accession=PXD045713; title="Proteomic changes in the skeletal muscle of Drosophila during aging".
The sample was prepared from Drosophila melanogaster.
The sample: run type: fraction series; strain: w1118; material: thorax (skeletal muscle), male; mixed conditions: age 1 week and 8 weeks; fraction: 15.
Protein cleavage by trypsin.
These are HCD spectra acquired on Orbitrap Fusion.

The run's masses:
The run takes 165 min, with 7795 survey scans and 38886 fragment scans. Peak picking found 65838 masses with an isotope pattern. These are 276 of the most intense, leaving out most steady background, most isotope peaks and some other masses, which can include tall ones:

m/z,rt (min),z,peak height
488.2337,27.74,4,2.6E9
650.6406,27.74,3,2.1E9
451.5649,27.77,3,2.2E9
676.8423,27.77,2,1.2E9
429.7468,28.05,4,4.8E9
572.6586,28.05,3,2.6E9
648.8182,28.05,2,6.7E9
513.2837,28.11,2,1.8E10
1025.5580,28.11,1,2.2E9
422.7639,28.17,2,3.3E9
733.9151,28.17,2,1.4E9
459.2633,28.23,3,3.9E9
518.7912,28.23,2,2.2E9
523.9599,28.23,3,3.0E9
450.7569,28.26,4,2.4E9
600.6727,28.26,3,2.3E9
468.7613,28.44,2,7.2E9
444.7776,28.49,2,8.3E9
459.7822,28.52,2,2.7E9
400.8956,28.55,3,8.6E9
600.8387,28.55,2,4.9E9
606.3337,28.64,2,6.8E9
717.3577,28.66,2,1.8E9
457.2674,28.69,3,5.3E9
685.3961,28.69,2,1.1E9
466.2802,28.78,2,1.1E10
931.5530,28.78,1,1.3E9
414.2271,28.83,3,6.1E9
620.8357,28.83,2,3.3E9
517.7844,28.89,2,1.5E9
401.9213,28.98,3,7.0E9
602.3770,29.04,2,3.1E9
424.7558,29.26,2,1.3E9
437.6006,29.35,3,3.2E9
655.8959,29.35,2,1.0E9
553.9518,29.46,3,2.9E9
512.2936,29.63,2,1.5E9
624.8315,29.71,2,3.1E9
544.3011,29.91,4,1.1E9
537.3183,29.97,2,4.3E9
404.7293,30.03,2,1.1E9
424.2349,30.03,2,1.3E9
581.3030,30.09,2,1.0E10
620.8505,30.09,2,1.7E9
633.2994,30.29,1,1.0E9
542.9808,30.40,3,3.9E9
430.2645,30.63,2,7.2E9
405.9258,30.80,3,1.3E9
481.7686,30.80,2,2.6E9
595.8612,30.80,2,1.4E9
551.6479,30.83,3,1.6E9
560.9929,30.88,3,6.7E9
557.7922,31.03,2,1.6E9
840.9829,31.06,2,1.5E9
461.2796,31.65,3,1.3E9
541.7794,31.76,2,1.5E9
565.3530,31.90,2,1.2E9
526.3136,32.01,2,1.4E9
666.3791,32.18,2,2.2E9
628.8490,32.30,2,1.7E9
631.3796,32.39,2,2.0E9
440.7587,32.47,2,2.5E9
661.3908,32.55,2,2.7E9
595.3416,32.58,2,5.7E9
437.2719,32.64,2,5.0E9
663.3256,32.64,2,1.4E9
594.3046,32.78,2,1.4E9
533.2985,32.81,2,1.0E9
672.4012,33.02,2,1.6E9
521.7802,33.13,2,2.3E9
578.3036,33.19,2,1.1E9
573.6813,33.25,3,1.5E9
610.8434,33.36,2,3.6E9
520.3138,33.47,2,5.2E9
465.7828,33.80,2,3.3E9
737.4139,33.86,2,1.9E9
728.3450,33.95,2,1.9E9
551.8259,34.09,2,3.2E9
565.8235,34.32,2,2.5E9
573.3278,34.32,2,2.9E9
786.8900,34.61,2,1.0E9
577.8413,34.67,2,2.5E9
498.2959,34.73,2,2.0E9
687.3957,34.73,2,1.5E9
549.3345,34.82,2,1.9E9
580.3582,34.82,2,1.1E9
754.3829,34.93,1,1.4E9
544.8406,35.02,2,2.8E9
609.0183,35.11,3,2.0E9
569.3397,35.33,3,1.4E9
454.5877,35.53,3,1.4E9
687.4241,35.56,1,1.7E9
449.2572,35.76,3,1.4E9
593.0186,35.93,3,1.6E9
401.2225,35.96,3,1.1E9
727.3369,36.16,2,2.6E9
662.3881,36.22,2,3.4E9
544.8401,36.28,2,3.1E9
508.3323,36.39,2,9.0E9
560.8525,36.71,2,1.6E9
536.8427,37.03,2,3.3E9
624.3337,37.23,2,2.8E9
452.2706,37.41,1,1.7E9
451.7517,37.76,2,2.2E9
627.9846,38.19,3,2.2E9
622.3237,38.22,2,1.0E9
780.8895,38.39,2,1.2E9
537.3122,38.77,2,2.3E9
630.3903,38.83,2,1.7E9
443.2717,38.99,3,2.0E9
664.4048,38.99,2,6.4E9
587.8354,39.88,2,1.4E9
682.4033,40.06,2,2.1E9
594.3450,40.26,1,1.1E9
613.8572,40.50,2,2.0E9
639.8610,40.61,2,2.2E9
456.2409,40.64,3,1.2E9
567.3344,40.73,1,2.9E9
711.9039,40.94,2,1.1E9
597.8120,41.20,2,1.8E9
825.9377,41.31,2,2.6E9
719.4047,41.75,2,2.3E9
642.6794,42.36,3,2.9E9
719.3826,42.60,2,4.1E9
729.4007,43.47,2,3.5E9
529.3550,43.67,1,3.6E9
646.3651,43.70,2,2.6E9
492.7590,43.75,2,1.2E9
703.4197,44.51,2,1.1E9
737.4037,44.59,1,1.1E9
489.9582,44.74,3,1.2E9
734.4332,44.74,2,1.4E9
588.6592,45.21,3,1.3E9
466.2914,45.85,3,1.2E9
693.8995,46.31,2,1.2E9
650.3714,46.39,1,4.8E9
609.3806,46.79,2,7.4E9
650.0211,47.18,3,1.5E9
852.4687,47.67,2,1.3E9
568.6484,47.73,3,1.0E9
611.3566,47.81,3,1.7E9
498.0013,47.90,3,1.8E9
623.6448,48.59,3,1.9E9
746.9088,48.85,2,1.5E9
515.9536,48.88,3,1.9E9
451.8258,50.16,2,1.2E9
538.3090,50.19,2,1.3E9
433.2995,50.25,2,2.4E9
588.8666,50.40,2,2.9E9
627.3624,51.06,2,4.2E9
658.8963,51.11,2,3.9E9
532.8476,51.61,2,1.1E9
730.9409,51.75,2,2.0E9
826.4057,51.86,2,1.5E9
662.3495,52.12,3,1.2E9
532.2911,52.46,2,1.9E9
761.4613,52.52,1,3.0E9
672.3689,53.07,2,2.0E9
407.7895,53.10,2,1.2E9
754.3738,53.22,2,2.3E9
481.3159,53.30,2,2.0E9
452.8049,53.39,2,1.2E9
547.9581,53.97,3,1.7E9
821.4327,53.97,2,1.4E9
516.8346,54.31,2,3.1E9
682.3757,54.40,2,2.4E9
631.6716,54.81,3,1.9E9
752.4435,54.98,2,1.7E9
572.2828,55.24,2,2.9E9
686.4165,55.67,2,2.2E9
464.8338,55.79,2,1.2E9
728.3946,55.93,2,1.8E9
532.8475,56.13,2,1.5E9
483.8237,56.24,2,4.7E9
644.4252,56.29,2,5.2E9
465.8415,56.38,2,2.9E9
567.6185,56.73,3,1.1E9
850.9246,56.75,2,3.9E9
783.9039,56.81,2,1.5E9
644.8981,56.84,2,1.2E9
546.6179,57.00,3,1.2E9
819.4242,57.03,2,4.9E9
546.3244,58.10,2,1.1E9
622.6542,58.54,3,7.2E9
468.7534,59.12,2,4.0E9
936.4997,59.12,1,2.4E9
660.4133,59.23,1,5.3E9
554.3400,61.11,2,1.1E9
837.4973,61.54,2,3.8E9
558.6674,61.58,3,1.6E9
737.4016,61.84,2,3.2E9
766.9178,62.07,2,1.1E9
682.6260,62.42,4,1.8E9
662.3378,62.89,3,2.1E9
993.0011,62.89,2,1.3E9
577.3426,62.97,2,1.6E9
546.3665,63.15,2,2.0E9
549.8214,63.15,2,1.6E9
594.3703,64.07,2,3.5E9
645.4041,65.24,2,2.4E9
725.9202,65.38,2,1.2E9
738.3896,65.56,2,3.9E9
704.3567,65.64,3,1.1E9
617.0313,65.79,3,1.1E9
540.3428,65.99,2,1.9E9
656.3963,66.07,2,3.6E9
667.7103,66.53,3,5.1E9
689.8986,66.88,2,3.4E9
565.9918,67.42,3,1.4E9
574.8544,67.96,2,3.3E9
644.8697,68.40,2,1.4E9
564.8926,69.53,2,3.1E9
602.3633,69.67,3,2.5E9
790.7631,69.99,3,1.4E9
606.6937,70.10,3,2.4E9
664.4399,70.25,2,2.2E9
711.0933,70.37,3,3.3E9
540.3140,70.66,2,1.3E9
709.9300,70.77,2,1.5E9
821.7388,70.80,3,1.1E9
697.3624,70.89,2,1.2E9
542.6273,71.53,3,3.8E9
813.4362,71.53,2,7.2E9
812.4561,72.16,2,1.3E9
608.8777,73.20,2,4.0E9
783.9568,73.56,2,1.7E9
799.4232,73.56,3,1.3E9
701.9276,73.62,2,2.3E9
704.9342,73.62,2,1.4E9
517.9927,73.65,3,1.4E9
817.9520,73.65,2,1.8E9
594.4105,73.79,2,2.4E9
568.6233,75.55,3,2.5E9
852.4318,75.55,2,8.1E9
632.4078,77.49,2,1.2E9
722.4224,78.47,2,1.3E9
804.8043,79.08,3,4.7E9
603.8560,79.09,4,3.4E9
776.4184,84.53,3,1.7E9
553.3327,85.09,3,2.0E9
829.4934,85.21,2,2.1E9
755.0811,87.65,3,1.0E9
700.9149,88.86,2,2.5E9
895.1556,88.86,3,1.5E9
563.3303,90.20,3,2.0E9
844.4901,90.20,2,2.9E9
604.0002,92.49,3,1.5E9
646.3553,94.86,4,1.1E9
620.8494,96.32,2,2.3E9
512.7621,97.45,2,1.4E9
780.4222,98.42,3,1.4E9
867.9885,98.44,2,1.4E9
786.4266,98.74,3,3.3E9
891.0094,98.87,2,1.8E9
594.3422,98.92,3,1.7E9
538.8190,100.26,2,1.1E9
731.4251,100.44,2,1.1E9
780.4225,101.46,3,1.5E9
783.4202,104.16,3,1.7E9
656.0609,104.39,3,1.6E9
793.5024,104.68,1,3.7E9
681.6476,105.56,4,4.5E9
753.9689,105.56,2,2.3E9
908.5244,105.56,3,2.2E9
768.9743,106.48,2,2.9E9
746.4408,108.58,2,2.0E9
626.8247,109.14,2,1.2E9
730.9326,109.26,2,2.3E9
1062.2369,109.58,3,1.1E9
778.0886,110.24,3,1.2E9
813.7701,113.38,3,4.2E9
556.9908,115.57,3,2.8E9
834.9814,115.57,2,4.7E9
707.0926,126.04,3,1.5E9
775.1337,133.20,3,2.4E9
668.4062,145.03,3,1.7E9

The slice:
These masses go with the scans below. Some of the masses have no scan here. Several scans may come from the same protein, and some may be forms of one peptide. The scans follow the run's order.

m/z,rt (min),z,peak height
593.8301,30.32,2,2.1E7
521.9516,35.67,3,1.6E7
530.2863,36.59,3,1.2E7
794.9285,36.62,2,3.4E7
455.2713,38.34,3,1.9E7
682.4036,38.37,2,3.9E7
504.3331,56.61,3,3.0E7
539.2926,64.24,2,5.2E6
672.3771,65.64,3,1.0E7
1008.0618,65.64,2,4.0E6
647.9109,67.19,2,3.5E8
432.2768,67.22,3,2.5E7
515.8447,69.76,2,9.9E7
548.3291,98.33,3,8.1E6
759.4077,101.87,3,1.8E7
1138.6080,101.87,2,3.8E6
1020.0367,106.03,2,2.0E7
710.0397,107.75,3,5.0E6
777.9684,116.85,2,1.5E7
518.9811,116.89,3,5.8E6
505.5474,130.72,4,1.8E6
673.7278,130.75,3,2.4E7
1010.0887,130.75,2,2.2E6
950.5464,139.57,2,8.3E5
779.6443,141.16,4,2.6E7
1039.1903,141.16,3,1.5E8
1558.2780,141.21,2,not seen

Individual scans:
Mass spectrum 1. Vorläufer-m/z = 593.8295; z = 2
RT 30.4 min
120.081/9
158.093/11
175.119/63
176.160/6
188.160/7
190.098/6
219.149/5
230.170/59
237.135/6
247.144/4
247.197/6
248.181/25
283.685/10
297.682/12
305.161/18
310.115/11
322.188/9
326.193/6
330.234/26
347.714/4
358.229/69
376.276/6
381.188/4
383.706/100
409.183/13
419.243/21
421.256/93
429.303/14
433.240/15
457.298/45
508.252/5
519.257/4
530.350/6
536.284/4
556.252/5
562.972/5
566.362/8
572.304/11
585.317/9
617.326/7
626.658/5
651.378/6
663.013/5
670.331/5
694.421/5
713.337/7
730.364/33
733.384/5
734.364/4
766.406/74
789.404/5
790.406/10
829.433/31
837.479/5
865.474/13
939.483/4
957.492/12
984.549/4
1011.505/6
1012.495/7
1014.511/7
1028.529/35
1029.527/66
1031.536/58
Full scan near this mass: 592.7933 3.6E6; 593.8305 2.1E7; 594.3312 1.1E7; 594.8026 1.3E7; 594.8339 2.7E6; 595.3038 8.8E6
First choice: [TMT6plex]-QVHGDVFR [high, 99%]
From: Transmembrane 9 superfamily member (TM9SF3, Q9VRN1)
Fragment annotation:
* 175.119 = y1 +R
* 322.188 = y2 +F
* 421.256 = y3 +V
* 536.284 = y4 +D
* 730.364 = y6 +HG
* 829.433 = y7 +V
* 358.229 = b1 +[TMT6plex]-Q
* 457.298 = b2 +V
* 651.378 = b4 +HG
* 326.193 = b4(2+)
* 766.406 = b5 +D
* 383.706 = b5(2+)
* 865.474 = b6 +V
* 433.240 = b6(2+)
* 158.093 = y1-NH3
* 305.161 = y2-NH3
* 519.257 = y4-NH3
* 713.337 = y6-NH3
* 330.234 = a1
* 429.303 = a2
* 566.362 = a3
* 837.479 = a6
* 585.317 = precursor-NH3(2+)
* 219.149 = internal VF-CO
* 237.135 = internal VH
* 247.144 = internal VF
* 310.115 = internal HGD
* 409.183 = internal VHGD
* 120.081 = imm. F
* 230.170 = whole tag

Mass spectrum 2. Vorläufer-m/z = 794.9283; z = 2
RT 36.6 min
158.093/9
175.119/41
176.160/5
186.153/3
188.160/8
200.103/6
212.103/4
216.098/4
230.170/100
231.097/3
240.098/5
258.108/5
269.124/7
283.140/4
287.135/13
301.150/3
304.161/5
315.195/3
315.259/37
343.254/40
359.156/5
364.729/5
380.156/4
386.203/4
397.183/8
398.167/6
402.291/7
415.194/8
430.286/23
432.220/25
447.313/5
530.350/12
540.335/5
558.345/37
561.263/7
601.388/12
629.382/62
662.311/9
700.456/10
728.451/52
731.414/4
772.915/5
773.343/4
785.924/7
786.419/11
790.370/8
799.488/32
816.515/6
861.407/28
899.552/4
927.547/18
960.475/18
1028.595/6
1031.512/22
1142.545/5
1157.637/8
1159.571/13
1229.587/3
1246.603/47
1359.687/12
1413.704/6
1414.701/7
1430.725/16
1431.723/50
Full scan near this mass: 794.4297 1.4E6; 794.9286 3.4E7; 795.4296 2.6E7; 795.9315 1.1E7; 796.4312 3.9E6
First choice: [TMT6plex]-LSQAVAQTEQER [high, 99%]
From: GH15104p1 (Dmel\CG42307, B7Z0C9)
Fragment annotation:
* 175.119 = y1 +R
* 304.161 = y2 +E
* 432.220 = y3 +Q
* 561.263 = y4 +E
* 662.311 = y5 +T
* 790.370 = y6 +Q
* 861.407 = y7 +A
* 960.475 = y8 +V
* 1031.512 = y9 +A
* 1159.571 = y10 +Q
* 1246.603 = y11 +S
* 343.254 = b1 +[TMT6plex]-L
* 430.286 = b2 +S
* 558.345 = b3 +Q
* 629.382 = b4 +A
* 728.451 = b5 +V
* 799.488 = b6 +A
* 927.547 = b7 +Q
* 1028.595 = b8 +T
* 1157.637 = b9 +E
* 158.093 = y1-NH3
* 287.135 = y2-NH3
* 415.194 = y3-NH3
* 773.343 = y6-NH3
* 1142.545 = y10-NH3
* 1229.587 = y11-NH3
* 540.335 = b3-H2O
* 315.259 = a1
* 402.291 = a2
* 530.350 = a3
* 601.388 = a4
* 700.456 = a5
* 899.552 = a7
* 785.924 = precursor-H2O(2+)
* 786.419 = precursor-NH3(2+)
* 200.103 = internal QA
* 216.098 = internal SQ
* 231.097 = internal TE
* 240.098 = internal EQ-H2O
* 258.108 = internal EQ
* 283.140 = internal AQT-H2O
* 301.150 = internal AQT
* 359.156 = internal QTE
* 386.203 = internal SQAV
* 230.170 = whole tag

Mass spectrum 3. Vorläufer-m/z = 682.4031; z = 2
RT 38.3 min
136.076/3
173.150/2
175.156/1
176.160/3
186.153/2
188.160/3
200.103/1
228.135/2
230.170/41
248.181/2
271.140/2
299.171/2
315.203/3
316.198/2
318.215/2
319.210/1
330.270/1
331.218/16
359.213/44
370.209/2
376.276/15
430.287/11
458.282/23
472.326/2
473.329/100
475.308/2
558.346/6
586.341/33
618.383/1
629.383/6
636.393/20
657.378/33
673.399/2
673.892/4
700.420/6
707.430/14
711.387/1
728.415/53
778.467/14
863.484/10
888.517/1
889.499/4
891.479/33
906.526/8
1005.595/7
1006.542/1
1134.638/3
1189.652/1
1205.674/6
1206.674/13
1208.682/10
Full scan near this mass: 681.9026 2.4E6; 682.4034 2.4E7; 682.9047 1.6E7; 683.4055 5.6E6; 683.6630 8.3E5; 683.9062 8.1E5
First choice: [TMT6plex]-EVQAAYPK[TMT6plex] [high, 99%]
From: Angiotensin-converting enzyme (Ance-5, Q95U59)
Fragment annotation:
* 376.276 = y1 +K[TMT6plex]
* 473.329 = y2 +P
* 636.393 = y3 +Y
* 707.430 = y4 +A
* 778.467 = y5 +A
* 906.526 = y6 +Q
* 1005.595 = y7 +V
* 359.213 = b1 +[TMT6plex]-E
* 458.282 = b2 +V
* 586.341 = b3 +Q
* 657.378 = b4 +A
* 728.415 = b5 +A
* 891.479 = b6 +Y
* 618.383 = y3-H2O
* 889.499 = y6-NH3
* 711.387 = b5-NH3
* 331.218 = a1
* 430.287 = a2
* 558.346 = a3
* 629.383 = a4
* 700.420 = a5
* 863.484 = a6
* 673.399 = precursor-H2O(2+)
* 673.892 = precursor-NH3(2+)
* 200.103 = internal QA
* 228.135 = internal VQ
* 271.140 = internal QAA
* 299.171 = internal VQA
* 370.209 = internal VQAA
* 136.076 = imm. Y
* 230.170 = whole tag

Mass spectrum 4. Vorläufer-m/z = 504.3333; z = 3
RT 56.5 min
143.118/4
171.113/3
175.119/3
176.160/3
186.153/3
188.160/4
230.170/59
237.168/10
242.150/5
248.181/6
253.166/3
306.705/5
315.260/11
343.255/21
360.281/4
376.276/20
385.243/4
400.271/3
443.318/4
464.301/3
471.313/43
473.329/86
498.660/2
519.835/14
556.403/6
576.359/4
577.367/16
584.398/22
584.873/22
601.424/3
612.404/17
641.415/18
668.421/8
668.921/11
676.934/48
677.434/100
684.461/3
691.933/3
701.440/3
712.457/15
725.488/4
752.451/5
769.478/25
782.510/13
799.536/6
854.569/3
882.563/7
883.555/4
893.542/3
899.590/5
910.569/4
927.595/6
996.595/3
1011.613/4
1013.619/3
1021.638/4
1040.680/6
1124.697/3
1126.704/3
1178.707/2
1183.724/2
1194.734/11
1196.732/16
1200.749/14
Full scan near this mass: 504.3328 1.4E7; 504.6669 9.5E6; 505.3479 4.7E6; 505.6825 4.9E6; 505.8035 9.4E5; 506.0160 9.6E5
First choice: [TMT6plex]-LQLQGLRPK[TMT6plex] [high, 99%]
From: Angiotensin-converting enzyme (Ance-5, Q95U59)
Fragment annotation:
* 376.276 = y1 +K[TMT6plex]
* 473.329 = y2 +P
* 237.168 = y2(2+)
* 799.536 = y5 +GLR
* 400.271 = y5(2+)
* 927.595 = y6 +Q
* 464.301 = y6(2+)
* 1040.680 = y7 +L
* 584.873 = y8(2+) +Q
* 343.255 = b1 +[TMT6plex]-L
* 471.313 = b2 +Q
* 584.398 = b3 +L
* 712.457 = b4 +Q
* 769.478 = b5 +G
* 882.563 = b6 +L
* 519.835 = b7(2+) +R
* 612.404 = y3-NH3
* 306.705 = y3-NH3(2+)
* 725.488 = y4-NH3
* 782.510 = y5-NH3
* 910.569 = y6-NH3
* 576.359 = y8-NH3(2+)
* 752.451 = b5-NH3
* 1021.638 = b7-NH3
* 315.260 = a1
* 443.318 = a2
* 556.403 = a3
* 684.461 = a4
* 854.569 = a6
* 498.660 = precursor-NH3(3+)
* 143.118 = internal GL-CO
* 171.113 = internal GL
* 242.150 = internal QL
* 230.170 = whole tag

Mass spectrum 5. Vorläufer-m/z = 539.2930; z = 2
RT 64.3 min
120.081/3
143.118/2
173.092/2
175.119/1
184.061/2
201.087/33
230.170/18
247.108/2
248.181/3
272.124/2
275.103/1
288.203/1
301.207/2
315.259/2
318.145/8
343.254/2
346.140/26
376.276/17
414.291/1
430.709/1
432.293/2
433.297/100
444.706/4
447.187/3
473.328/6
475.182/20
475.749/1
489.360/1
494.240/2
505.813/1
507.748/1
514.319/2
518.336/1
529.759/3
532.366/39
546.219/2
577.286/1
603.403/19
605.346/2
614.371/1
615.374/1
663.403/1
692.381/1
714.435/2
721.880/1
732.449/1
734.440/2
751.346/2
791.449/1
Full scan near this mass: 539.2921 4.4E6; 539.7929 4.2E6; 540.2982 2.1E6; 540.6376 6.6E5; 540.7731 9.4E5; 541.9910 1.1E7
First choice: none found

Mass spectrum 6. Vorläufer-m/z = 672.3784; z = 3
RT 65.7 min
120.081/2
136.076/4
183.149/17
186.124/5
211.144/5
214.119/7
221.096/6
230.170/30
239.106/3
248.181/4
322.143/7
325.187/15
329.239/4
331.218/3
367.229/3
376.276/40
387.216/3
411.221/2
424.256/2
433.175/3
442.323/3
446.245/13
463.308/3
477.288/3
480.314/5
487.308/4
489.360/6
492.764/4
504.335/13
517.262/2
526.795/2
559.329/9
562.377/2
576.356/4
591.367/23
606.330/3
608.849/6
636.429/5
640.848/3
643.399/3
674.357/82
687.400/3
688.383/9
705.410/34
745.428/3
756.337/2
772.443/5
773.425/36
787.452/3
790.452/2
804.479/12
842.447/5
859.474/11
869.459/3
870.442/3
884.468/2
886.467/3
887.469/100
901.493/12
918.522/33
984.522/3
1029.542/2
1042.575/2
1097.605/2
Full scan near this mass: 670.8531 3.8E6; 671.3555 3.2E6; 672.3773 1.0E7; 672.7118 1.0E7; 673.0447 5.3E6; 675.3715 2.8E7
First choice: [TMT6plex]-TDLDVNPINVNSQK[TMT6plex] [high, 99%]
From: Sulfhydryl oxidase (Alr, C0PVB3)
Fragment annotation:
* 376.276 = y1 +K[TMT6plex]
* 504.335 = y2 +Q
* 591.367 = y3 +S
* 705.410 = y4 +N
* 804.479 = y5 +V
* 918.522 = y6 +N
* 331.218 = b1 +[TMT6plex]-T
* 446.245 = b2 +D
* 559.329 = b3 +L
* 674.357 = b4 +D
* 773.425 = b5 +V
* 887.469 = b6 +N
* 984.522 = b7 +P
* 1097.605 = b8 +I
* 487.308 = y2-NH3
* 687.400 = y4-H2O
* 688.383 = y4-NH3
* 787.452 = y5-NH3
* 901.493 = y6-NH3
* 869.459 = b6-H2O
* 870.442 = b6-NH3
* 745.428 = a5
* 859.474 = a6
* 183.149 = internal PI-CO
* 186.124 = internal VN-CO
* 211.144 = internal PI
* 214.119 = internal VN
* 325.187 = internal NPI
* 424.256 = internal VNPI
* 230.170 = whole tag

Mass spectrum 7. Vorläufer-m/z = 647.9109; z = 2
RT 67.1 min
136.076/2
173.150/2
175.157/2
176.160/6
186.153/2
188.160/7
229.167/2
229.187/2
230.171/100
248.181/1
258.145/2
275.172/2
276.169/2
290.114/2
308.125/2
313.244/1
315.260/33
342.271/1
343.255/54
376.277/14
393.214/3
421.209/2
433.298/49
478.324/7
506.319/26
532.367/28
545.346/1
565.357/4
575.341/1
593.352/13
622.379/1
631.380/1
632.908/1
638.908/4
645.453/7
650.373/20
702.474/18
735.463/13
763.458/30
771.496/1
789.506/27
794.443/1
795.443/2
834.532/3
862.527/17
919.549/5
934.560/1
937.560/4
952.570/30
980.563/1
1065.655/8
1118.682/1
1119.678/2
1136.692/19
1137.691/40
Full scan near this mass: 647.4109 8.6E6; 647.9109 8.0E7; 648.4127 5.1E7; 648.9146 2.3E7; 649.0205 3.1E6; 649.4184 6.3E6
First choice: [TMT6plex]-LYSGLVGK[TMT6plex] [high, 99%]
From: FI04487p (Kyat, Q8SXC2)
Fragment annotation:
* 376.277 = y1 +K[TMT6plex]
* 433.298 = y2 +G
* 532.367 = y3 +V
* 645.453 = y4 +L
* 702.474 = y5 +G
* 789.506 = y6 +S
* 952.570 = y7 +Y
* 343.255 = b1 +[TMT6plex]-L
* 506.319 = b2 +Y
* 593.352 = b3 +S
* 650.373 = b4 +G
* 763.458 = b5 +L
* 862.527 = b6 +V
* 919.549 = b7 +G
* 771.496 = y6-H2O
* 934.560 = y7-H2O
* 575.341 = b3-H2O
* 315.260 = a1
* 478.324 = a2
* 565.357 = a3
* 622.379 = a4
* 735.463 = a5
* 834.532 = a6
* 638.908 = precursor-H2O(2+)
* 258.145 = internal SGL
* 290.114 = internal YSG-H2O
* 308.125 = internal YSG
* 421.209 = internal YSGL
* 136.076 = imm. Y
* 230.171 = whole tag

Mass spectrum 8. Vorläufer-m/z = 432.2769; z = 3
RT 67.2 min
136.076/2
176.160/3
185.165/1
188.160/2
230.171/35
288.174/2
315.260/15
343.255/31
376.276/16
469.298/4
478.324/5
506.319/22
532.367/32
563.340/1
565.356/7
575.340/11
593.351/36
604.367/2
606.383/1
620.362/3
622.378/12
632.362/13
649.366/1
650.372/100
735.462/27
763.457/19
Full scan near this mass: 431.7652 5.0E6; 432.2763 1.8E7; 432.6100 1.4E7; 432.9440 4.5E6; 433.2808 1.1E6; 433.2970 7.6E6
Same neutral mass as scan 7, in a different charge state and at about the same time. Recurring here: scan 7's b1, b2, b3, b4, b5, y1 and y3.
First choice: [TMT6plex]-LYSGLVGK[TMT6plex] [high, 99%]
From: FI04487p (Kyat, Q8SXC2)
Fragment annotation:
* 376.276 = y1 +K[TMT6plex]
* 532.367 = y3 +VG
* 343.255 = b1 +[TMT6plex]-L
* 506.319 = b2 +Y
* 593.351 = b3 +S
* 650.372 = b4 +G
* 763.457 = b5 +L
* 575.340 = b3-H2O
* 632.362 = b4-H2O
* 315.260 = a1
* 478.324 = a2
* 565.356 = a3
* 622.378 = a4
* 735.462 = a5
* 136.076 = imm. Y
* 230.171 = whole tag

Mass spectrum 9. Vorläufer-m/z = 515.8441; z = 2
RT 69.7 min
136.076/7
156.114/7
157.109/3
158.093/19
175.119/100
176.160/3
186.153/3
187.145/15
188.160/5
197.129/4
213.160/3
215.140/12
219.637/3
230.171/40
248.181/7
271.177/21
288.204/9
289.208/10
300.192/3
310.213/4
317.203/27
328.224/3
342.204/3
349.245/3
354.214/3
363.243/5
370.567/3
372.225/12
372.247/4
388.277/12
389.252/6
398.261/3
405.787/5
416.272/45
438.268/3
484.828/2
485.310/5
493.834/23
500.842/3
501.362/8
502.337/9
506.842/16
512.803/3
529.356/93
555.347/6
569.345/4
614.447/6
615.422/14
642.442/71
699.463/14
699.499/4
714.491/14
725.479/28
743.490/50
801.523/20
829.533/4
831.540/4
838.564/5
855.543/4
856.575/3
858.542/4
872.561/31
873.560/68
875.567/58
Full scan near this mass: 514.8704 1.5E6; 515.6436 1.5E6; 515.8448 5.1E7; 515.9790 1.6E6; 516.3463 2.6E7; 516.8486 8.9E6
First choice: [TMT6plex]-SVLLTLR [high, 99%]
From: FI01423p (GstE3, A1ZB68)
Fragment annotation:
* 175.119 = y1 +R
* 288.204 = y2 +L
* 389.252 = y3 +T
* 502.337 = y4 +L
* 615.422 = y5 +L
* 714.491 = y6 +V
* 317.203 = b1 +[TMT6plex]-S
* 416.272 = b2 +V
* 529.356 = b3 +L
* 642.442 = b4 +L
* 743.490 = b5 +T
* 856.575 = b6 +L
* 157.109 = y1-H2O
* 158.093 = y1-NH3
* 271.177 = y2-NH3
* 372.225 = y3-NH3
* 485.310 = y4-NH3
* 398.261 = b2-H2O
* 725.479 = b5-H2O
* 838.564 = b6-H2O
* 289.208 = a1
* 388.277 = a2
* 501.362 = a3
* 614.447 = a4
* 506.842 = precursor-H2O(2+)
* 187.145 = internal LT-CO
* 197.129 = internal LT-H2O
* 213.160 = internal VL
* 215.140 = internal LT
* 310.213 = internal LLT-H2O
* 328.224 = internal LLT
* 230.171 = whole tag

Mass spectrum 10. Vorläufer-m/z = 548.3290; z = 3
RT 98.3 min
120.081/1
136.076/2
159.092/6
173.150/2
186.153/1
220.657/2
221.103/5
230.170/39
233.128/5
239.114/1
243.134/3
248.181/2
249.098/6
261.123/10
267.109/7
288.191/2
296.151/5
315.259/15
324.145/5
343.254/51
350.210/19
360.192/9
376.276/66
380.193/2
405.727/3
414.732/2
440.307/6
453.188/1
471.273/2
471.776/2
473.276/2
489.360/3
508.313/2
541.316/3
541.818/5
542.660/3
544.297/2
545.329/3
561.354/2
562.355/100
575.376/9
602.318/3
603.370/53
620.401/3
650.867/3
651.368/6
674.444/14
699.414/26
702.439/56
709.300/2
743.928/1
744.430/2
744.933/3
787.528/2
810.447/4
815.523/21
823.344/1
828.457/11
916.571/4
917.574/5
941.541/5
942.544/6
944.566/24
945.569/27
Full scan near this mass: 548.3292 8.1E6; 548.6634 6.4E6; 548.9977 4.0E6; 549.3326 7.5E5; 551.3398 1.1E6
First choice: [TMT6plex]-LPYVLEHWK[TMT6plex] [high, 99%]
From: Large ribosomal subunit protein bL9m (mRpL9, Q9VF89)
Fragment annotation:
* 376.276 = y1 +K[TMT6plex]
* 562.355 = y2 +W
* 699.414 = y3 +H
* 350.210 = y3(2+)
* 828.457 = y4 +E
* 414.732 = y4(2+)
* 941.541 = y5 +L
* 471.273 = y5(2+)
* 650.867 = y8(2+) +PYV
* 343.254 = b1 +[TMT6plex]-L
* 440.307 = b2 +P
* 603.370 = b3 +Y
* 702.439 = b4 +V
* 815.523 = b5 +L
* 944.566 = b6 +E
* 541.316 = b7(2+) +H
* 545.329 = y2-NH3
* 810.447 = y4-H2O
* 405.727 = y4-H2O(2+)
* 315.259 = a1
* 575.376 = a3
* 674.444 = a4
* 787.528 = a5
* 916.571 = a6
* 233.128 = internal PY-CO
* 239.114 = internal EH-CO
* 243.134 = internal LE
* 249.098 = internal EH-H2O
* 261.123 = internal PY
* 267.109 = internal EH
* 296.151 = internal HW-CO
* 324.145 = internal HW
* 360.192 = internal PYV
* 380.193 = internal LEH
* 453.188 = internal EHW
* 473.276 = internal PYVL
* 602.318 = internal PYVLE
* 136.076 = imm. Y
* 159.092 = imm. W
* 230.170 = whole tag
* 917.574 = a6 13C
* 942.544 = y5 13C
* 945.569 = b6 13C

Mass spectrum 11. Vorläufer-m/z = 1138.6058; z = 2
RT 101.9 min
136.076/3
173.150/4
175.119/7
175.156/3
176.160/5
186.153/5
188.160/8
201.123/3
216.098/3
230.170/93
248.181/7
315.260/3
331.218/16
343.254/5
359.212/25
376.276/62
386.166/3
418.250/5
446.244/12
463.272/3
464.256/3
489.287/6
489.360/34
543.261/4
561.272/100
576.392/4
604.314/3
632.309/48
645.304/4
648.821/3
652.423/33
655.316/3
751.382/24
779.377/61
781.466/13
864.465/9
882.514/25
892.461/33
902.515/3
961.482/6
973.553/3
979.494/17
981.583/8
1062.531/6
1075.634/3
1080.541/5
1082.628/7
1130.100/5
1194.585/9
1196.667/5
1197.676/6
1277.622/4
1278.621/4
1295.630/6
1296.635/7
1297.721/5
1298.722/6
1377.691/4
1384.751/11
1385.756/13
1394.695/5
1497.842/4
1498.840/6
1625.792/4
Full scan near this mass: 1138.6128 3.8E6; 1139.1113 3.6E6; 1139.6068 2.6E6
First choice: [TMT6plex]-ESDAFLSTNTVTEYLK[TMT6plex] [high, 99%]
From: Cullin homolog 1 (Cul1, Q24311)
Fragment annotation:
* 376.276 = y1 +K[TMT6plex]
* 489.360 = y2 +L
* 652.423 = y3 +Y
* 781.466 = y4 +E
* 882.514 = y5 +T
* 981.583 = y6 +V
* 1082.628 = y7 +T
* 1196.667 = y8 +N
* 1297.721 = y9 +T
* 1384.751 = y10 +S
* 1497.842 = y11 +L
* 359.212 = b1 +[TMT6plex]-E
* 446.244 = b2 +S
* 561.272 = b3 +D
* 632.309 = b4 +A
* 779.377 = b5 +F
* 892.461 = b6 +L
* 979.494 = b7 +S
* 1080.541 = b8 +T
* 1194.585 = b9 +N
* 1295.630 = b10 +T
* 1394.695 = b11 +V
* 543.261 = b3-H2O
* 961.482 = b7-H2O
* 1062.531 = b8-H2O
* 1277.622 = b10-H2O
* 331.218 = a1
* 418.250 = a2
* 604.314 = a4
* 751.382 = a5
* 864.465 = a6
* 1130.100 = precursor-NH3(2+)
* 201.123 = internal LS
* 216.098 = internal TN
* 136.076 = imm. Y
* 230.170 = whole tag
* 1197.676 = y8 13C
* 1278.621 = b10-H2O 13C
* 1296.635 = b10 13C
* 1298.722 = y9 13C
* 1385.756 = y10 13C
* 1498.840 = y11 13C

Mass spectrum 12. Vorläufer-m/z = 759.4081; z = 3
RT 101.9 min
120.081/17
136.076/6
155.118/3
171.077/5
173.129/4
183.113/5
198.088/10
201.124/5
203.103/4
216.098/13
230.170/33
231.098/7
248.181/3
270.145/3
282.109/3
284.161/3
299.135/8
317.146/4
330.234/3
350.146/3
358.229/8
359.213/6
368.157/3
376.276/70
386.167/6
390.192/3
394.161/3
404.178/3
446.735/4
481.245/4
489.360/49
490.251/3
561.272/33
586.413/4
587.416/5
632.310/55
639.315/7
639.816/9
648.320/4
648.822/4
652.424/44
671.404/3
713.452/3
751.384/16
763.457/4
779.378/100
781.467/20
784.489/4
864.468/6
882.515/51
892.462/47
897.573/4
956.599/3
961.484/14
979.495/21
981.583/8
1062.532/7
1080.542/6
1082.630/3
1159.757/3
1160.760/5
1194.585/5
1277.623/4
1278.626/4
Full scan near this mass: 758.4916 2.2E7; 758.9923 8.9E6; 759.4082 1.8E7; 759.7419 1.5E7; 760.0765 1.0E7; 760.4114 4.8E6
The same neutral mass as scan 11, in a different charge state and at about the same time. Shared peaks include that scan's b9, y1, y2, y3, y4, y5, y6 and y7.
First choice: [TMT6plex]-ESDAFLSTNTVTEYLK[TMT6plex] [high, 99%]
From: Cullin homolog 1 (Cul1, Q24311)
Fragment annotation:
* 376.276 = y1 +K[TMT6plex]
* 489.360 = y2 +L
* 652.424 = y3 +Y
* 781.467 = y4 +E
* 882.515 = y5 +T
* 981.583 = y6 +V
* 1082.630 = y7 +T
* 359.213 = b1 +[TMT6plex]-E
* 561.272 = b3 +SD
* 632.310 = b4 +A
* 779.378 = b5 +F
* 892.462 = b6 +L
* 979.495 = b7 +S
* 1080.542 = b8 +T
* 1194.585 = b9 +N
* 763.457 = y4-H2O
* 961.484 = b7-H2O
* 1062.532 = b8-H2O
* 1277.623 = b10-H2O
* 751.384 = a5
* 864.468 = a6
* 173.129 = internal LS-CO
* 183.113 = internal LS-H2O
* 198.088 = internal TN-H2O
* 201.124 = internal LS
* 203.103 = internal TE-CO
* 216.098 = internal TN
* 231.098 = internal TE
* 299.135 = internal TNT-H2O
* 317.146 = internal TNT
* 394.161 = internal TEY
* 404.178 = internal STNT
* 120.081 = imm. F
* 136.076 = imm. Y
* 230.170 = whole tag
* 1278.626 = b10-H2O 13C

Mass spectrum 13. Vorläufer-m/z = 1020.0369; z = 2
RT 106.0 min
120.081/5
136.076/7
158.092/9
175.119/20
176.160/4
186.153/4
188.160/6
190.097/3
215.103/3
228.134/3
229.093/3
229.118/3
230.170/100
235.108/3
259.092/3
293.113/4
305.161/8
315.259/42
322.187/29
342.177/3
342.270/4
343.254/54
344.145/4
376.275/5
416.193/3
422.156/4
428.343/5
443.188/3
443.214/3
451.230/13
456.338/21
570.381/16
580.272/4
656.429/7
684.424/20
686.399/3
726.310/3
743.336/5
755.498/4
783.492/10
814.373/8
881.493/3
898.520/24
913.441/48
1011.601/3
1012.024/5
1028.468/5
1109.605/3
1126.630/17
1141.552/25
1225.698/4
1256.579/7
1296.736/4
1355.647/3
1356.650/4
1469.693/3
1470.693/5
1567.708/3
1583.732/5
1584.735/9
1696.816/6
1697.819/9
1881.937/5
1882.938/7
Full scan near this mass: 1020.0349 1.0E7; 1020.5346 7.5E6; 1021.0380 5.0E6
First choice: [TMT6plex]-IINNVDIDVAYEEFR [high, 99%]
From: Guanylate kinase (oya, Q9VTB3)
Fragment annotation:
* 175.119 = y1 +R
* 322.187 = y2 +F
* 451.230 = y3 +E
* 580.272 = y4 +E
* 743.336 = y5 +Y
* 814.373 = y6 +A
* 913.441 = y7 +V
* 1028.468 = y8 +D
* 1141.552 = y9 +I
* 1256.579 = y10 +D
* 1355.647 = y11 +V
* 1469.693 = y12 +N
* 1583.732 = y13 +N
* 1696.816 = y14 +I
* 343.254 = b1 +[TMT6plex]-I
* 456.338 = b2 +I
* 570.381 = b3 +N
* 684.424 = b4 +N
* 783.492 = b5 +V
* 898.520 = b6 +D
* 1011.601 = b7 +I
* 1126.630 = b8 +D
* 1225.698 = b9 +V
* 1296.736 = b10 +A
* 158.092 = y1-NH3
* 305.161 = y2-NH3
* 726.310 = y5-NH3
* 881.493 = b6-NH3
* 1109.605 = b8-NH3
* 315.259 = a1
* 428.343 = a2
* 656.429 = a4
* 755.498 = a5
* 215.103 = internal VD
* 228.134 = internal IN
* 229.093 = internal NN
* 229.118 = internal DI
* 235.108 = internal AY
* 259.092 = internal EE
* 293.113 = internal YE
* 342.177 = internal INN
* 344.145 = internal DID
* 422.156 = internal YEE
* 443.188 = internal NNVD
* 443.214 = internal VDID
* 120.081 = imm. F
* 136.076 = imm. Y
* 230.170 = whole tag
* 1356.650 = y11 13C
* 1470.693 = y12 13C
* 1584.735 = y13 13C
* 1697.819 = y14 13C

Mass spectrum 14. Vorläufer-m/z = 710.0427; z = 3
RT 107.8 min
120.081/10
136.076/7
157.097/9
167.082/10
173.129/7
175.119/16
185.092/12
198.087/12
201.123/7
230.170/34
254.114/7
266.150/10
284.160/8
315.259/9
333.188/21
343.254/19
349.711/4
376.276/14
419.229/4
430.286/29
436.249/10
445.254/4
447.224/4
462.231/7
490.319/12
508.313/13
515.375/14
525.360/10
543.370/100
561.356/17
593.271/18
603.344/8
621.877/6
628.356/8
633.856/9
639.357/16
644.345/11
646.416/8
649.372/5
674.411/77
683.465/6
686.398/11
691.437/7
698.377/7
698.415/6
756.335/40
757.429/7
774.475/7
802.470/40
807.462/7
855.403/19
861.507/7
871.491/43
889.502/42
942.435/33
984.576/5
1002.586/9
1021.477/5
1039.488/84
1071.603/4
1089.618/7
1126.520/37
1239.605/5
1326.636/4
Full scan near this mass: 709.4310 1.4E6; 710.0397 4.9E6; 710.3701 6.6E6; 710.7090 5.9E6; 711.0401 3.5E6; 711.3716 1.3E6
First choice: [TMT6plex]-ISLMQSLSPSVYMEGTR [fairly high, 90%]
From: GH11711p (CG17093, Q9VKT1)
Fragment annotation:
* 175.119 = y1 +R
* 333.188 = y3 +GT
* 462.231 = y4 +E
* 593.271 = y5 +M
* 756.335 = y6 +Y
* 855.403 = y7 +V
* 942.435 = y8 +S
* 1039.488 = y9 +P
* 1126.520 = y10 +S
* 1239.605 = y11 +L
* 1326.636 = y12 +S
* 343.254 = b1 +[TMT6plex]-I
* 430.286 = b2 +S
* 543.370 = b3 +L
* 674.411 = b4 +M
* 802.470 = b5 +Q
* 889.502 = b6 +S
* 1002.586 = b7 +L
* 1089.618 = b8 +S
* 1021.477 = y9-H2O
* 525.360 = b3-H2O
* 871.491 = b6-H2O
* 984.576 = b7-H2O
* 1071.603 = b8-H2O
* 315.259 = a1
* 515.375 = a3
* 646.416 = a4
* 774.475 = a5
* 861.507 = a6
* 157.097 = internal SP-CO
* 167.082 = internal SP-H2O
* 173.129 = internal SL-CO
* 185.092 = internal SP
* 201.123 = internal SL
* 266.150 = internal PSV-H2O
* 284.160 = internal PSV
* 447.224 = internal PSVY
* 136.076 = imm. Y
* 230.170 = whole tag

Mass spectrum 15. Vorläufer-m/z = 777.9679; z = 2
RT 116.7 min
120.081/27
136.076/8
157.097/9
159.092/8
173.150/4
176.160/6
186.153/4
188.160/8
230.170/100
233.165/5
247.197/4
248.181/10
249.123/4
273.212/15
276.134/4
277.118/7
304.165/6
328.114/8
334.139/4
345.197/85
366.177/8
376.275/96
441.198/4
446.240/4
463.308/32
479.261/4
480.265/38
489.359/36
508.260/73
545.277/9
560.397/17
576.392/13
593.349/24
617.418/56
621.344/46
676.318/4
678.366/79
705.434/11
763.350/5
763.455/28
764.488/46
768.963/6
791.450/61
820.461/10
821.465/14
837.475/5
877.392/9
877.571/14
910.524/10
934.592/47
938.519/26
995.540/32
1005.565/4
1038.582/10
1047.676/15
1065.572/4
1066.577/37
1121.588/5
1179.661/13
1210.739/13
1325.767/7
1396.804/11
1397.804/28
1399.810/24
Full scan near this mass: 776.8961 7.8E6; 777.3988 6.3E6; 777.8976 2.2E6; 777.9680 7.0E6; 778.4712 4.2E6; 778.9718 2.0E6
First choice: [TMT6plex]-DYLGLFGAIK[TMT6plex] [high, 99%]
From: RE32163p (Snx1, Q8MS29)
Fragment annotation:
* 376.275 = y1 +K[TMT6plex]
* 489.359 = y2 +I
* 560.397 = y3 +A
* 617.418 = y4 +G
* 764.488 = y5 +F
* 877.571 = y6 +L
* 934.592 = y7 +G
* 1047.676 = y8 +L
* 1210.739 = y9 +Y
* 345.197 = b1 +[TMT6plex]-D
* 508.260 = b2 +Y
* 621.344 = b3 +L
* 678.366 = b4 +G
* 791.450 = b5 +L
* 938.519 = b6 +F
* 995.540 = b7 +G
* 1066.577 = b8 +A
* 1179.661 = b9 +I
* 480.265 = a2
* 593.349 = a3
* 763.455 = a5
* 910.524 = a6
* 1038.582 = a8
* 768.963 = precursor-H2O(2+)
* 276.134 = internal FGA
* 120.081 = imm. F
* 136.076 = imm. Y
* 230.170 = whole tag

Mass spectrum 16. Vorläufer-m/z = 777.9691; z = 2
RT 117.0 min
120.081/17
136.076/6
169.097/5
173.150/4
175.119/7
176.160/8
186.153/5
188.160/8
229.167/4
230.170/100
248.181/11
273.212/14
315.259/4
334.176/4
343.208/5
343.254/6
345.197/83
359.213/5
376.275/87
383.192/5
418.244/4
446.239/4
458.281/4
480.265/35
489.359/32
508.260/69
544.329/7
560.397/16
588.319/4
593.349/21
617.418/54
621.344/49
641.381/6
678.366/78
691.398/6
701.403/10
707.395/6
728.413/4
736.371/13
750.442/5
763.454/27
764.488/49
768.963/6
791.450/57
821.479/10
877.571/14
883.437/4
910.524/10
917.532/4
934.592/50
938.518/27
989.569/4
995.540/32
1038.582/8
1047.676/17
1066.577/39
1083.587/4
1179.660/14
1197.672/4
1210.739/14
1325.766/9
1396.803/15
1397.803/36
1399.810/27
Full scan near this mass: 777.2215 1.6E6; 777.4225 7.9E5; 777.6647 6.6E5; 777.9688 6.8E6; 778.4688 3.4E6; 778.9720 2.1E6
The same precursor as scan 15 and at about the same time. Shared peaks include scan 15's y2, y3, y4, y5, y6, y7, y8 and y9.
First choice: [TMT6plex]-DYLGLFGAIK[TMT6plex] [high, 99%]
From: RE32163p (Snx1, Q8MS29)
Fragment annotation:
* 376.275 = y1 +K[TMT6plex]
* 489.359 = y2 +I
* 560.397 = y3 +A
* 617.418 = y4 +G
* 764.488 = y5 +F
* 877.571 = y6 +L
* 934.592 = y7 +G
* 1047.676 = y8 +L
* 1210.739 = y9 +Y
* 345.197 = b1 +[TMT6plex]-D
* 508.260 = b2 +Y
* 621.344 = b3 +L
* 678.366 = b4 +G
* 791.450 = b5 +L
* 938.518 = b6 +F
* 995.540 = b7 +G
* 1066.577 = b8 +A
* 1179.660 = b9 +I
* 480.265 = a2
* 593.349 = a3
* 763.454 = a5
* 910.524 = a6
* 1038.582 = a8
* 768.963 = precursor-H2O(2+)
* 334.176 = internal YLG
* 120.081 = imm. F
* 136.076 = imm. Y
* 230.170 = whole tag

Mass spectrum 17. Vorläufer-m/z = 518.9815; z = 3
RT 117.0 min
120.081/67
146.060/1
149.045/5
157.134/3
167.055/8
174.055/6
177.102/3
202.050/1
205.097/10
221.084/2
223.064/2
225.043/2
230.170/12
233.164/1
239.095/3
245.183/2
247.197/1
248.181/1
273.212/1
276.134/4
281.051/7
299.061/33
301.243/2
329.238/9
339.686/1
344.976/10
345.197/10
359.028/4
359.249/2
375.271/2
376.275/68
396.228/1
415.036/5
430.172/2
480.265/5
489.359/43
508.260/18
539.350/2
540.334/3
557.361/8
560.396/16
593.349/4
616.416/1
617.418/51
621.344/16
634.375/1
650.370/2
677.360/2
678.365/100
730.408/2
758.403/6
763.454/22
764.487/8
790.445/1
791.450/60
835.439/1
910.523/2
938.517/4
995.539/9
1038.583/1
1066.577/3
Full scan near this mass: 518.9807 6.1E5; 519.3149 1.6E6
The same neutral mass as scan 16, at another charge and at about the same time. Shared peaks include scan 16's b6, b7, b8, y1, y2, y3, y4 and y5.
First choice: [TMT6plex]-DYLGLFGAIK[TMT6plex] [high, 99%]
From: RE32163p (Snx1, Q8MS29)
Fragment annotation:
* 376.275 = y1 +K[TMT6plex]
* 489.359 = y2 +I
* 245.183 = y2(2+)
* 560.396 = y3 +A
* 617.418 = y4 +G
* 764.487 = y5 +F
* 345.197 = b1 +[TMT6plex]-D
* 508.260 = b2 +Y
* 621.344 = b3 +L
* 678.365 = b4 +G
* 791.450 = b5 +L
* 938.517 = b6 +F
* 995.539 = b7 +G
* 1066.577 = b8 +A
* 359.249 = y1-NH3
* 480.265 = a2
* 593.349 = a3
* 650.370 = a4
* 763.454 = a5
* 910.523 = a6
* 1038.583 = a8
* 177.102 = internal FG-CO
* 205.097 = internal FG
* 276.134 = internal FGA
* 120.081 = imm. F
* 230.170 = whole tag

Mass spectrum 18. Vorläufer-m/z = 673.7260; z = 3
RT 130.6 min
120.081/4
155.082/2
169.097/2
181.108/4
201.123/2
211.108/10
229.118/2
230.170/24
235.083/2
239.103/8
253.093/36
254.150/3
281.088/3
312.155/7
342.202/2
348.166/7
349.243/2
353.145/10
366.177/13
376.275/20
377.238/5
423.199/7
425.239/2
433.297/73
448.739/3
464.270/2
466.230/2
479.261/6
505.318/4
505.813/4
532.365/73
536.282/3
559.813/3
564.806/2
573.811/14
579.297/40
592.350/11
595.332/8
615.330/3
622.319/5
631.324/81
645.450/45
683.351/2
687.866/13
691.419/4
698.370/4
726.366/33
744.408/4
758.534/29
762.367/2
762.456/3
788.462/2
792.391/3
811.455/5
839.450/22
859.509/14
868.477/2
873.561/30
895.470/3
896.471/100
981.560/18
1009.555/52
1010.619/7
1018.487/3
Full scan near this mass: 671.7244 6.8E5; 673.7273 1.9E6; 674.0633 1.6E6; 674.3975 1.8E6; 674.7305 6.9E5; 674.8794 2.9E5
First choice: [TMT6plex]-FSDFLGIHDLLVGK[TMT6plex] [high, 99%]
From: RE32163p (Snx1, Q8MS29)
Fragment annotation:
* 376.275 = y1 +K[TMT6plex]
* 433.297 = y2 +G
* 532.365 = y3 +V
* 645.450 = y4 +L
* 758.534 = y5 +L
* 873.561 = y6 +D
* 1010.619 = y7 +H
* 505.813 = y7(2+)
* 377.238 = b1 +[TMT6plex]-F
* 464.270 = b2 +S
* 579.297 = b3 +D
* 726.366 = b4 +F
* 839.450 = b5 +L
* 896.471 = b6 +G
* 1009.555 = b7 +I
* 573.811 = b8(2+) +H
* 631.324 = b9(2+) +D
* 687.866 = b10(2+) +L
* 744.408 = b11(2+) +L
* 564.806 = b8-H2O(2+)
* 622.319 = b9-H2O(2+)
* 349.243 = a1
* 698.370 = a4
* 811.455 = a5
* 868.477 = a6
* 981.560 = a7
* 201.123 = internal DL-CO
* 229.118 = internal DL
* 253.093 = internal HD
* 342.202 = internal DLL
* 366.177 = internal IHD
* 423.199 = internal GIHD
* 479.261 = internal IHDL
* 120.081 = imm. F
* 230.170 = whole tag

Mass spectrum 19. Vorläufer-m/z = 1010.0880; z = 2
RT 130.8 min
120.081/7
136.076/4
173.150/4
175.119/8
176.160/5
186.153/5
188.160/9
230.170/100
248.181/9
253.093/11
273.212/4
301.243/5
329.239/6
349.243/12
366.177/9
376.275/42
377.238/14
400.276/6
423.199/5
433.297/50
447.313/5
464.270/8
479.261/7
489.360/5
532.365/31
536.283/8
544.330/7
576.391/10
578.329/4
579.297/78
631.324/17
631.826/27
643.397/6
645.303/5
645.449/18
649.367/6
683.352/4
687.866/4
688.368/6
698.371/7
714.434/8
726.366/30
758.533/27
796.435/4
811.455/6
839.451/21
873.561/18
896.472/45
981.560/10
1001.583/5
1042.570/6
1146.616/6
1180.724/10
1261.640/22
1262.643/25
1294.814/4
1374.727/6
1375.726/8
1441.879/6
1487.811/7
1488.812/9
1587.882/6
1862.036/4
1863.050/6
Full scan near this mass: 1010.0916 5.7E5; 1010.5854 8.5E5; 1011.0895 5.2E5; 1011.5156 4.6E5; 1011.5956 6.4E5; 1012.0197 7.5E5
The same neutral mass as scan 18, in a different charge state and at about the same time. Recurring here: that scan's b9(2+), b10(2+), y1, y2, y3, y4, y5 and y6.
First choice: [TMT6plex]-FSDFLGIHDLLVGK[TMT6plex] [high, 99%]
From: RE32163p (Snx1, Q8MS29)
Fragment annotation:
* 376.275 = y1 +K[TMT6plex]
* 433.297 = y2 +G
* 532.365 = y3 +V
* 645.449 = y4 +L
* 758.533 = y5 +L
* 873.561 = y6 +D
* 1180.724 = y9 +GIH
* 377.238 = b1 +[TMT6plex]-F
* 464.270 = b2 +S
* 579.297 = b3 +D
* 726.366 = b4 +F
* 839.451 = b5 +L
* 896.472 = b6 +G
* 1146.616 = b8 +IH
* 1261.640 = b9 +D
* 631.324 = b9(2+)
* 1374.727 = b10 +L
* 687.866 = b10(2+)
* 1487.811 = b11 +L
* 349.243 = a1
* 698.371 = a4
* 811.455 = a5
* 1001.583 = precursor-NH3(2+)
* 253.093 = internal HD
* 366.177 = internal IHD
* 423.199 = internal GIHD
* 479.261 = internal IHDL
* 120.081 = imm. F
* 230.170 = whole tag
* 688.368 = b10(2+) 13C
* 1262.643 = b9 13C
* 1375.726 = b10 13C
* 1488.812 = b11 13C

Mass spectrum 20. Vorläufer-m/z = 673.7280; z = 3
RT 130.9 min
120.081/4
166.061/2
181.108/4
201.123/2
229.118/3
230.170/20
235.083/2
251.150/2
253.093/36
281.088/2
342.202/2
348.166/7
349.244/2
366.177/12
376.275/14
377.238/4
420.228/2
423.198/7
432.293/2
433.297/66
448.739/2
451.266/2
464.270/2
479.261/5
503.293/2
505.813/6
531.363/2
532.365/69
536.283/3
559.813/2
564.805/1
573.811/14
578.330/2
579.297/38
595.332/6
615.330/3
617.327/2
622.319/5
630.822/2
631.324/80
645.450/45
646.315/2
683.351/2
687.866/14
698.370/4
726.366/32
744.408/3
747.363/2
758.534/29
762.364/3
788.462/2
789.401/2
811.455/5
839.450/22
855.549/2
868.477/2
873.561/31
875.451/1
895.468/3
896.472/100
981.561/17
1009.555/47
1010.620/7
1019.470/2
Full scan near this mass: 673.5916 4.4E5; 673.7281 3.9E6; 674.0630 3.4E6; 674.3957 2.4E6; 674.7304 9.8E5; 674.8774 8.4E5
The same neutral mass as scan 19, at another charge and at about the same time. The peaks in common include scan 19's b9(2+), b10(2+), y1, y2, y3, y4, y5 and y6.
First choice: [TMT6plex]-FSDFLGIHDLLVGK[TMT6plex] [high, 99%]
From: RE32163p (Snx1, Q8MS29)
Fragment annotation:
* 376.275 = y1 +K[TMT6plex]
* 433.297 = y2 +G
* 532.365 = y3 +V
* 645.450 = y4 +L
* 758.534 = y5 +L
* 873.561 = y6 +D
* 1010.620 = y7 +H
* 505.813 = y7(2+)
* 377.238 = b1 +[TMT6plex]-F
* 464.270 = b2 +S
* 579.297 = b3 +D
* 726.366 = b4 +F
* 839.450 = b5 +L
* 896.472 = b6 +G
* 1009.555 = b7 +I
* 573.811 = b8(2+) +H
* 631.324 = b9(2+) +D
* 687.866 = b10(2+) +L
* 744.408 = b11(2+) +L
* 855.549 = y6-H2O
* 564.805 = b8-H2O(2+)
* 622.319 = b9-H2O(2+)
* 349.244 = a1
* 698.370 = a4
* 811.455 = a5
* 868.477 = a6
* 981.561 = a7
* 201.123 = internal DL-CO
* 229.118 = internal DL
* 251.150 = internal IH
* 253.093 = internal HD
* 342.202 = internal DLL
* 366.177 = internal IHD
* 423.198 = internal GIHD
* 479.261 = internal IHDL
* 120.081 = imm. F
* 230.170 = whole tag

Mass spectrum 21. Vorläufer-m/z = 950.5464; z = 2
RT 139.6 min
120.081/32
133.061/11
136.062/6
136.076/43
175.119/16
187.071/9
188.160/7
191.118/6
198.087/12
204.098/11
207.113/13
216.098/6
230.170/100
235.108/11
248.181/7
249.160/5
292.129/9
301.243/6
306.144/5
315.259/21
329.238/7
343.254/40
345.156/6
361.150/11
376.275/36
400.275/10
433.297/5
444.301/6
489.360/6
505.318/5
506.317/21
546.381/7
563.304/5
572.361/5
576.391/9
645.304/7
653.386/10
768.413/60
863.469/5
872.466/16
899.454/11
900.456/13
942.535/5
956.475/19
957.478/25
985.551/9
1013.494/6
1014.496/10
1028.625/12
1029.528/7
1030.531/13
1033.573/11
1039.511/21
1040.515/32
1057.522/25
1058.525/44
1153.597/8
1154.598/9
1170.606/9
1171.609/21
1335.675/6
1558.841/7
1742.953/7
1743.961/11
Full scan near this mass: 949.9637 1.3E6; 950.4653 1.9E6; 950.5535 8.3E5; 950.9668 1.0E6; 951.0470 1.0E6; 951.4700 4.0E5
First choice: [TMT6plex]-LTQNADLLSLLQWR [fairly high, 90%]
From: Sponge, isoform E (spg, Q9VAS8)
Fragment annotation:
* 175.119 = y1 +R
* 1028.625 = y8
* 343.254 = b1 +[TMT6plex]-L
* 444.301 = b2 +T
* 572.361 = b3 +Q
* 872.466 = b6 +NAD
* 985.551 = b7 +L
* 315.259 = a1
* 230.170 = whole tag

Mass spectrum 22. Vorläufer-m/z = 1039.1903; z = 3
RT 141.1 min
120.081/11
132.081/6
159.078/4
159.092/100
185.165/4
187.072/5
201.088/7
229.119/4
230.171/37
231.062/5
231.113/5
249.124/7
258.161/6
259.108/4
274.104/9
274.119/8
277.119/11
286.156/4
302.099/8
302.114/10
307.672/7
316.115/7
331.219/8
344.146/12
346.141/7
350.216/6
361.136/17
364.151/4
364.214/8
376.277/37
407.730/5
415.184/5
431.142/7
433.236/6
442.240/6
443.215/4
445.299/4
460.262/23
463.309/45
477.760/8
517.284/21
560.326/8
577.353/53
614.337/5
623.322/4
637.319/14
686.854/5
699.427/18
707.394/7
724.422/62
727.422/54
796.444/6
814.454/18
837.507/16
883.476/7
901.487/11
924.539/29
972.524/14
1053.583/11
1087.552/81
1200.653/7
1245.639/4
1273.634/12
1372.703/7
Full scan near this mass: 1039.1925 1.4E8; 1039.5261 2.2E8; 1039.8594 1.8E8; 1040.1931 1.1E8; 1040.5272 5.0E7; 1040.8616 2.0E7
First choice: [TMT6plex]-TEGPISSADWVLDDAEFESLFNSK[TMT6plex] [high, 99%]
From: FI04487p (Kyat, Q8SXC2)
Fragment annotation:
* 376.277 = y1 +K[TMT6plex]
* 463.309 = y2 +S
* 577.353 = y3 +N
* 724.422 = y4 +F
* 837.507 = y5 +L
* 924.539 = y6 +S
* 1053.583 = y7 +E
* 1200.653 = y8 +F
* 331.219 = b1 +[TMT6plex]-T
* 460.262 = b2 +E
* 517.284 = b3 +G
* 614.337 = b4 +P
* 727.422 = b5 +I
* 814.454 = b6 +S
* 901.487 = b7 +S
* 972.524 = b8 +A
* 1087.552 = b9 +D
* 1273.634 = b10 +W
* 1372.703 = b11 +V
* 445.299 = y2-H2O
* 560.326 = y3-NH3
* 707.394 = y4-NH3
* 796.444 = b6-H2O
* 883.476 = b7-H2O
* 699.427 = a5
* 1245.639 = a10
* 159.078 = internal SA
* 187.072 = internal EG
* 201.088 = internal AE
* 229.119 = internal LD
* 231.062 = internal DD
* 249.124 = internal EF-CO
* 258.161 = internal WV-CO
* 259.108 = internal EF-H2O
* 274.104 = internal SAD
* 274.119 = internal DW-CO
* 277.119 = internal EF
* 286.156 = internal WV
* 302.099 = internal DDA
* 302.114 = internal DW
* 316.115 = internal DAE
* 344.146 = internal LDD
* 346.141 = internal FES-H2O
* 361.136 = internal SSAD
* 364.151 = internal FES
* 415.184 = internal LDDA
* 431.142 = internal DDAE
* 443.215 = internal VLDD
* 120.081 = imm. F
* 159.092 = imm. W
* 230.171 = whole tag

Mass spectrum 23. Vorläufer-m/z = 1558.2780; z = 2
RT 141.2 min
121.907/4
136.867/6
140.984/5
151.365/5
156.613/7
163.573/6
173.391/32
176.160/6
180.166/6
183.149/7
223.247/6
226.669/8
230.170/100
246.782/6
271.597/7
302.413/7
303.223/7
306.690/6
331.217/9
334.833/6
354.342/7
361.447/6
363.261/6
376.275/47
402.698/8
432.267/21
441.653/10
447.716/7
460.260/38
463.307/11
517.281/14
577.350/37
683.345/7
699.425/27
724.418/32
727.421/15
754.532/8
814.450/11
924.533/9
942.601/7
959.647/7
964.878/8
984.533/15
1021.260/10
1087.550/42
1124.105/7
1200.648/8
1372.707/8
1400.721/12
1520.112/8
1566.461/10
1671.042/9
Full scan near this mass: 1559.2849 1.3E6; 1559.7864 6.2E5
Same neutral mass as scan 22, at another charge and at about the same time. The peaks in common include that scan's b6, b9, y1, y2, y3, y4, y6 and y8.
First choice: [TMT6plex]-TEGPISSADWVLDDAEFESLFNSK[TMT6plex] [high, 99%]
From: FI04487p (Kyat, Q8SXC2)
Fragment annotation:
* 376.275 = y1 +K[TMT6plex]
* 463.307 = y2 +S
* 577.350 = y3 +N
* 724.418 = y4 +F
* 924.533 = y6 +SL
* 1200.648 = y8 +FE
* 1400.721 = y10 +AE
* 331.217 = b1 +[TMT6plex]-T
* 460.260 = b2 +E
* 517.281 = b3 +G
* 727.421 = b5 +PI
* 814.450 = b6 +S
* 1087.550 = b9 +SAD
* 303.223 = a1
* 432.267 = a2
* 699.425 = a5
* 230.170 = whole tag

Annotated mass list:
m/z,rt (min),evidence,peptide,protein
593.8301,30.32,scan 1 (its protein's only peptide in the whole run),[TMT6plex]-QVHGDVFR,TM9SF3 (rests on one peptide)
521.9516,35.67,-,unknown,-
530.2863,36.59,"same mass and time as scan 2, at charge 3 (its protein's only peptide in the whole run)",[TMT6plex]-LSQAVAQTEQER,GH15104p1 (B7Z0C9) (rests on one peptide)
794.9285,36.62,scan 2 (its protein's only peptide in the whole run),[TMT6plex]-LSQAVAQTEQER,GH15104p1 (B7Z0C9) (rests on one peptide)
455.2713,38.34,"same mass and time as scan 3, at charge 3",[TMT6plex]-EVQAAYPK[TMT6plex],Ance-5
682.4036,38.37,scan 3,[TMT6plex]-EVQAAYPK[TMT6plex],Ance-5
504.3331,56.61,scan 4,[TMT6plex]-LQLQGLRPK[TMT6plex],Ance-5
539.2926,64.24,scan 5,unknown,-
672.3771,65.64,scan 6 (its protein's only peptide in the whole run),[TMT6plex]-TDLDVNPINVNSQK[TMT6plex],Alr (rests on one peptide)
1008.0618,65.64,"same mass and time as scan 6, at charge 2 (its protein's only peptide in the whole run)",[TMT6plex]-TDLDVNPINVNSQK[TMT6plex],Alr (rests on one peptide)
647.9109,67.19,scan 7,[TMT6plex]-LYSGLVGK[TMT6plex],Kyat
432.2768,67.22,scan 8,[TMT6plex]-LYSGLVGK[TMT6plex],Kyat
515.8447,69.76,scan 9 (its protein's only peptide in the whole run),[TMT6plex]-SVLLTLR,GstE3 (rests on one peptide)
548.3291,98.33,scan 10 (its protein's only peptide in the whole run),[TMT6plex]-LPYVLEHWK[TMT6plex],mRpL9 (rests on one peptide)
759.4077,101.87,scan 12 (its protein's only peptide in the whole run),[TMT6plex]-ESDAFLSTNTVTEYLK[TMT6plex],Cul1 (rests on one peptide)
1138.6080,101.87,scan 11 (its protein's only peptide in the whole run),[TMT6plex]-ESDAFLSTNTVTEYLK[TMT6plex],Cul1 (rests on one peptide)
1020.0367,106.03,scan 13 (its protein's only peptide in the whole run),[TMT6plex]-IINNVDIDVAYEEFR,oya (rests on one peptide)
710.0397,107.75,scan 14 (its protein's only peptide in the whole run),[TMT6plex]-ISLMQSLSPSVYMEGTR,GH11711p (Q9VKT1) (rests on one peptide)
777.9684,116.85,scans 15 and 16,[TMT6plex]-DYLGLFGAIK[TMT6plex],Snx1
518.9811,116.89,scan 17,[TMT6plex]-DYLGLFGAIK[TMT6plex],Snx1
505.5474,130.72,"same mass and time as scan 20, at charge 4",[TMT6plex]-FSDFLGIHDLLVGK[TMT6plex],Snx1
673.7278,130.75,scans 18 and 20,[TMT6plex]-FSDFLGIHDLLVGK[TMT6plex],Snx1
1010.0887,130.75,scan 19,[TMT6plex]-FSDFLGIHDLLVGK[TMT6plex],Snx1
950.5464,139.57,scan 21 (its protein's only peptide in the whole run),[TMT6plex]-LTQNADLLSLLQWR,spg (rests on one peptide)
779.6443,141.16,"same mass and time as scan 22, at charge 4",[TMT6plex]-TEGPISSADWVLDDAEFESLFNSK[TMT6plex],Kyat
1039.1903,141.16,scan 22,[TMT6plex]-TEGPISSADWVLDDAEFESLFNSK[TMT6plex],Kyat
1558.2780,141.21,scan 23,[TMT6plex]-TEGPISSADWVLDDAEFESLFNSK[TMT6plex],Kyat

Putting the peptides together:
- Scans 3 and 4: 2 peptides of Angiotensin-converting enzyme (Ance-5, Q95U59). These scans cover residues 111-119 and 249-256 of its 628 residues.
- Scans 7, 8, 22 and 23: 2 peptides of FI04487p (Kyat, Q8SXC2). These scans cover residues 113-120 and 183-206 of its 450 residues.
- Scans 15, 16, 17, 18, 19 and 20: 2 peptides of RE32163p (Snx1, Q8MS29). These scans cover residues 117-130 and 334-343 of its 458 residues.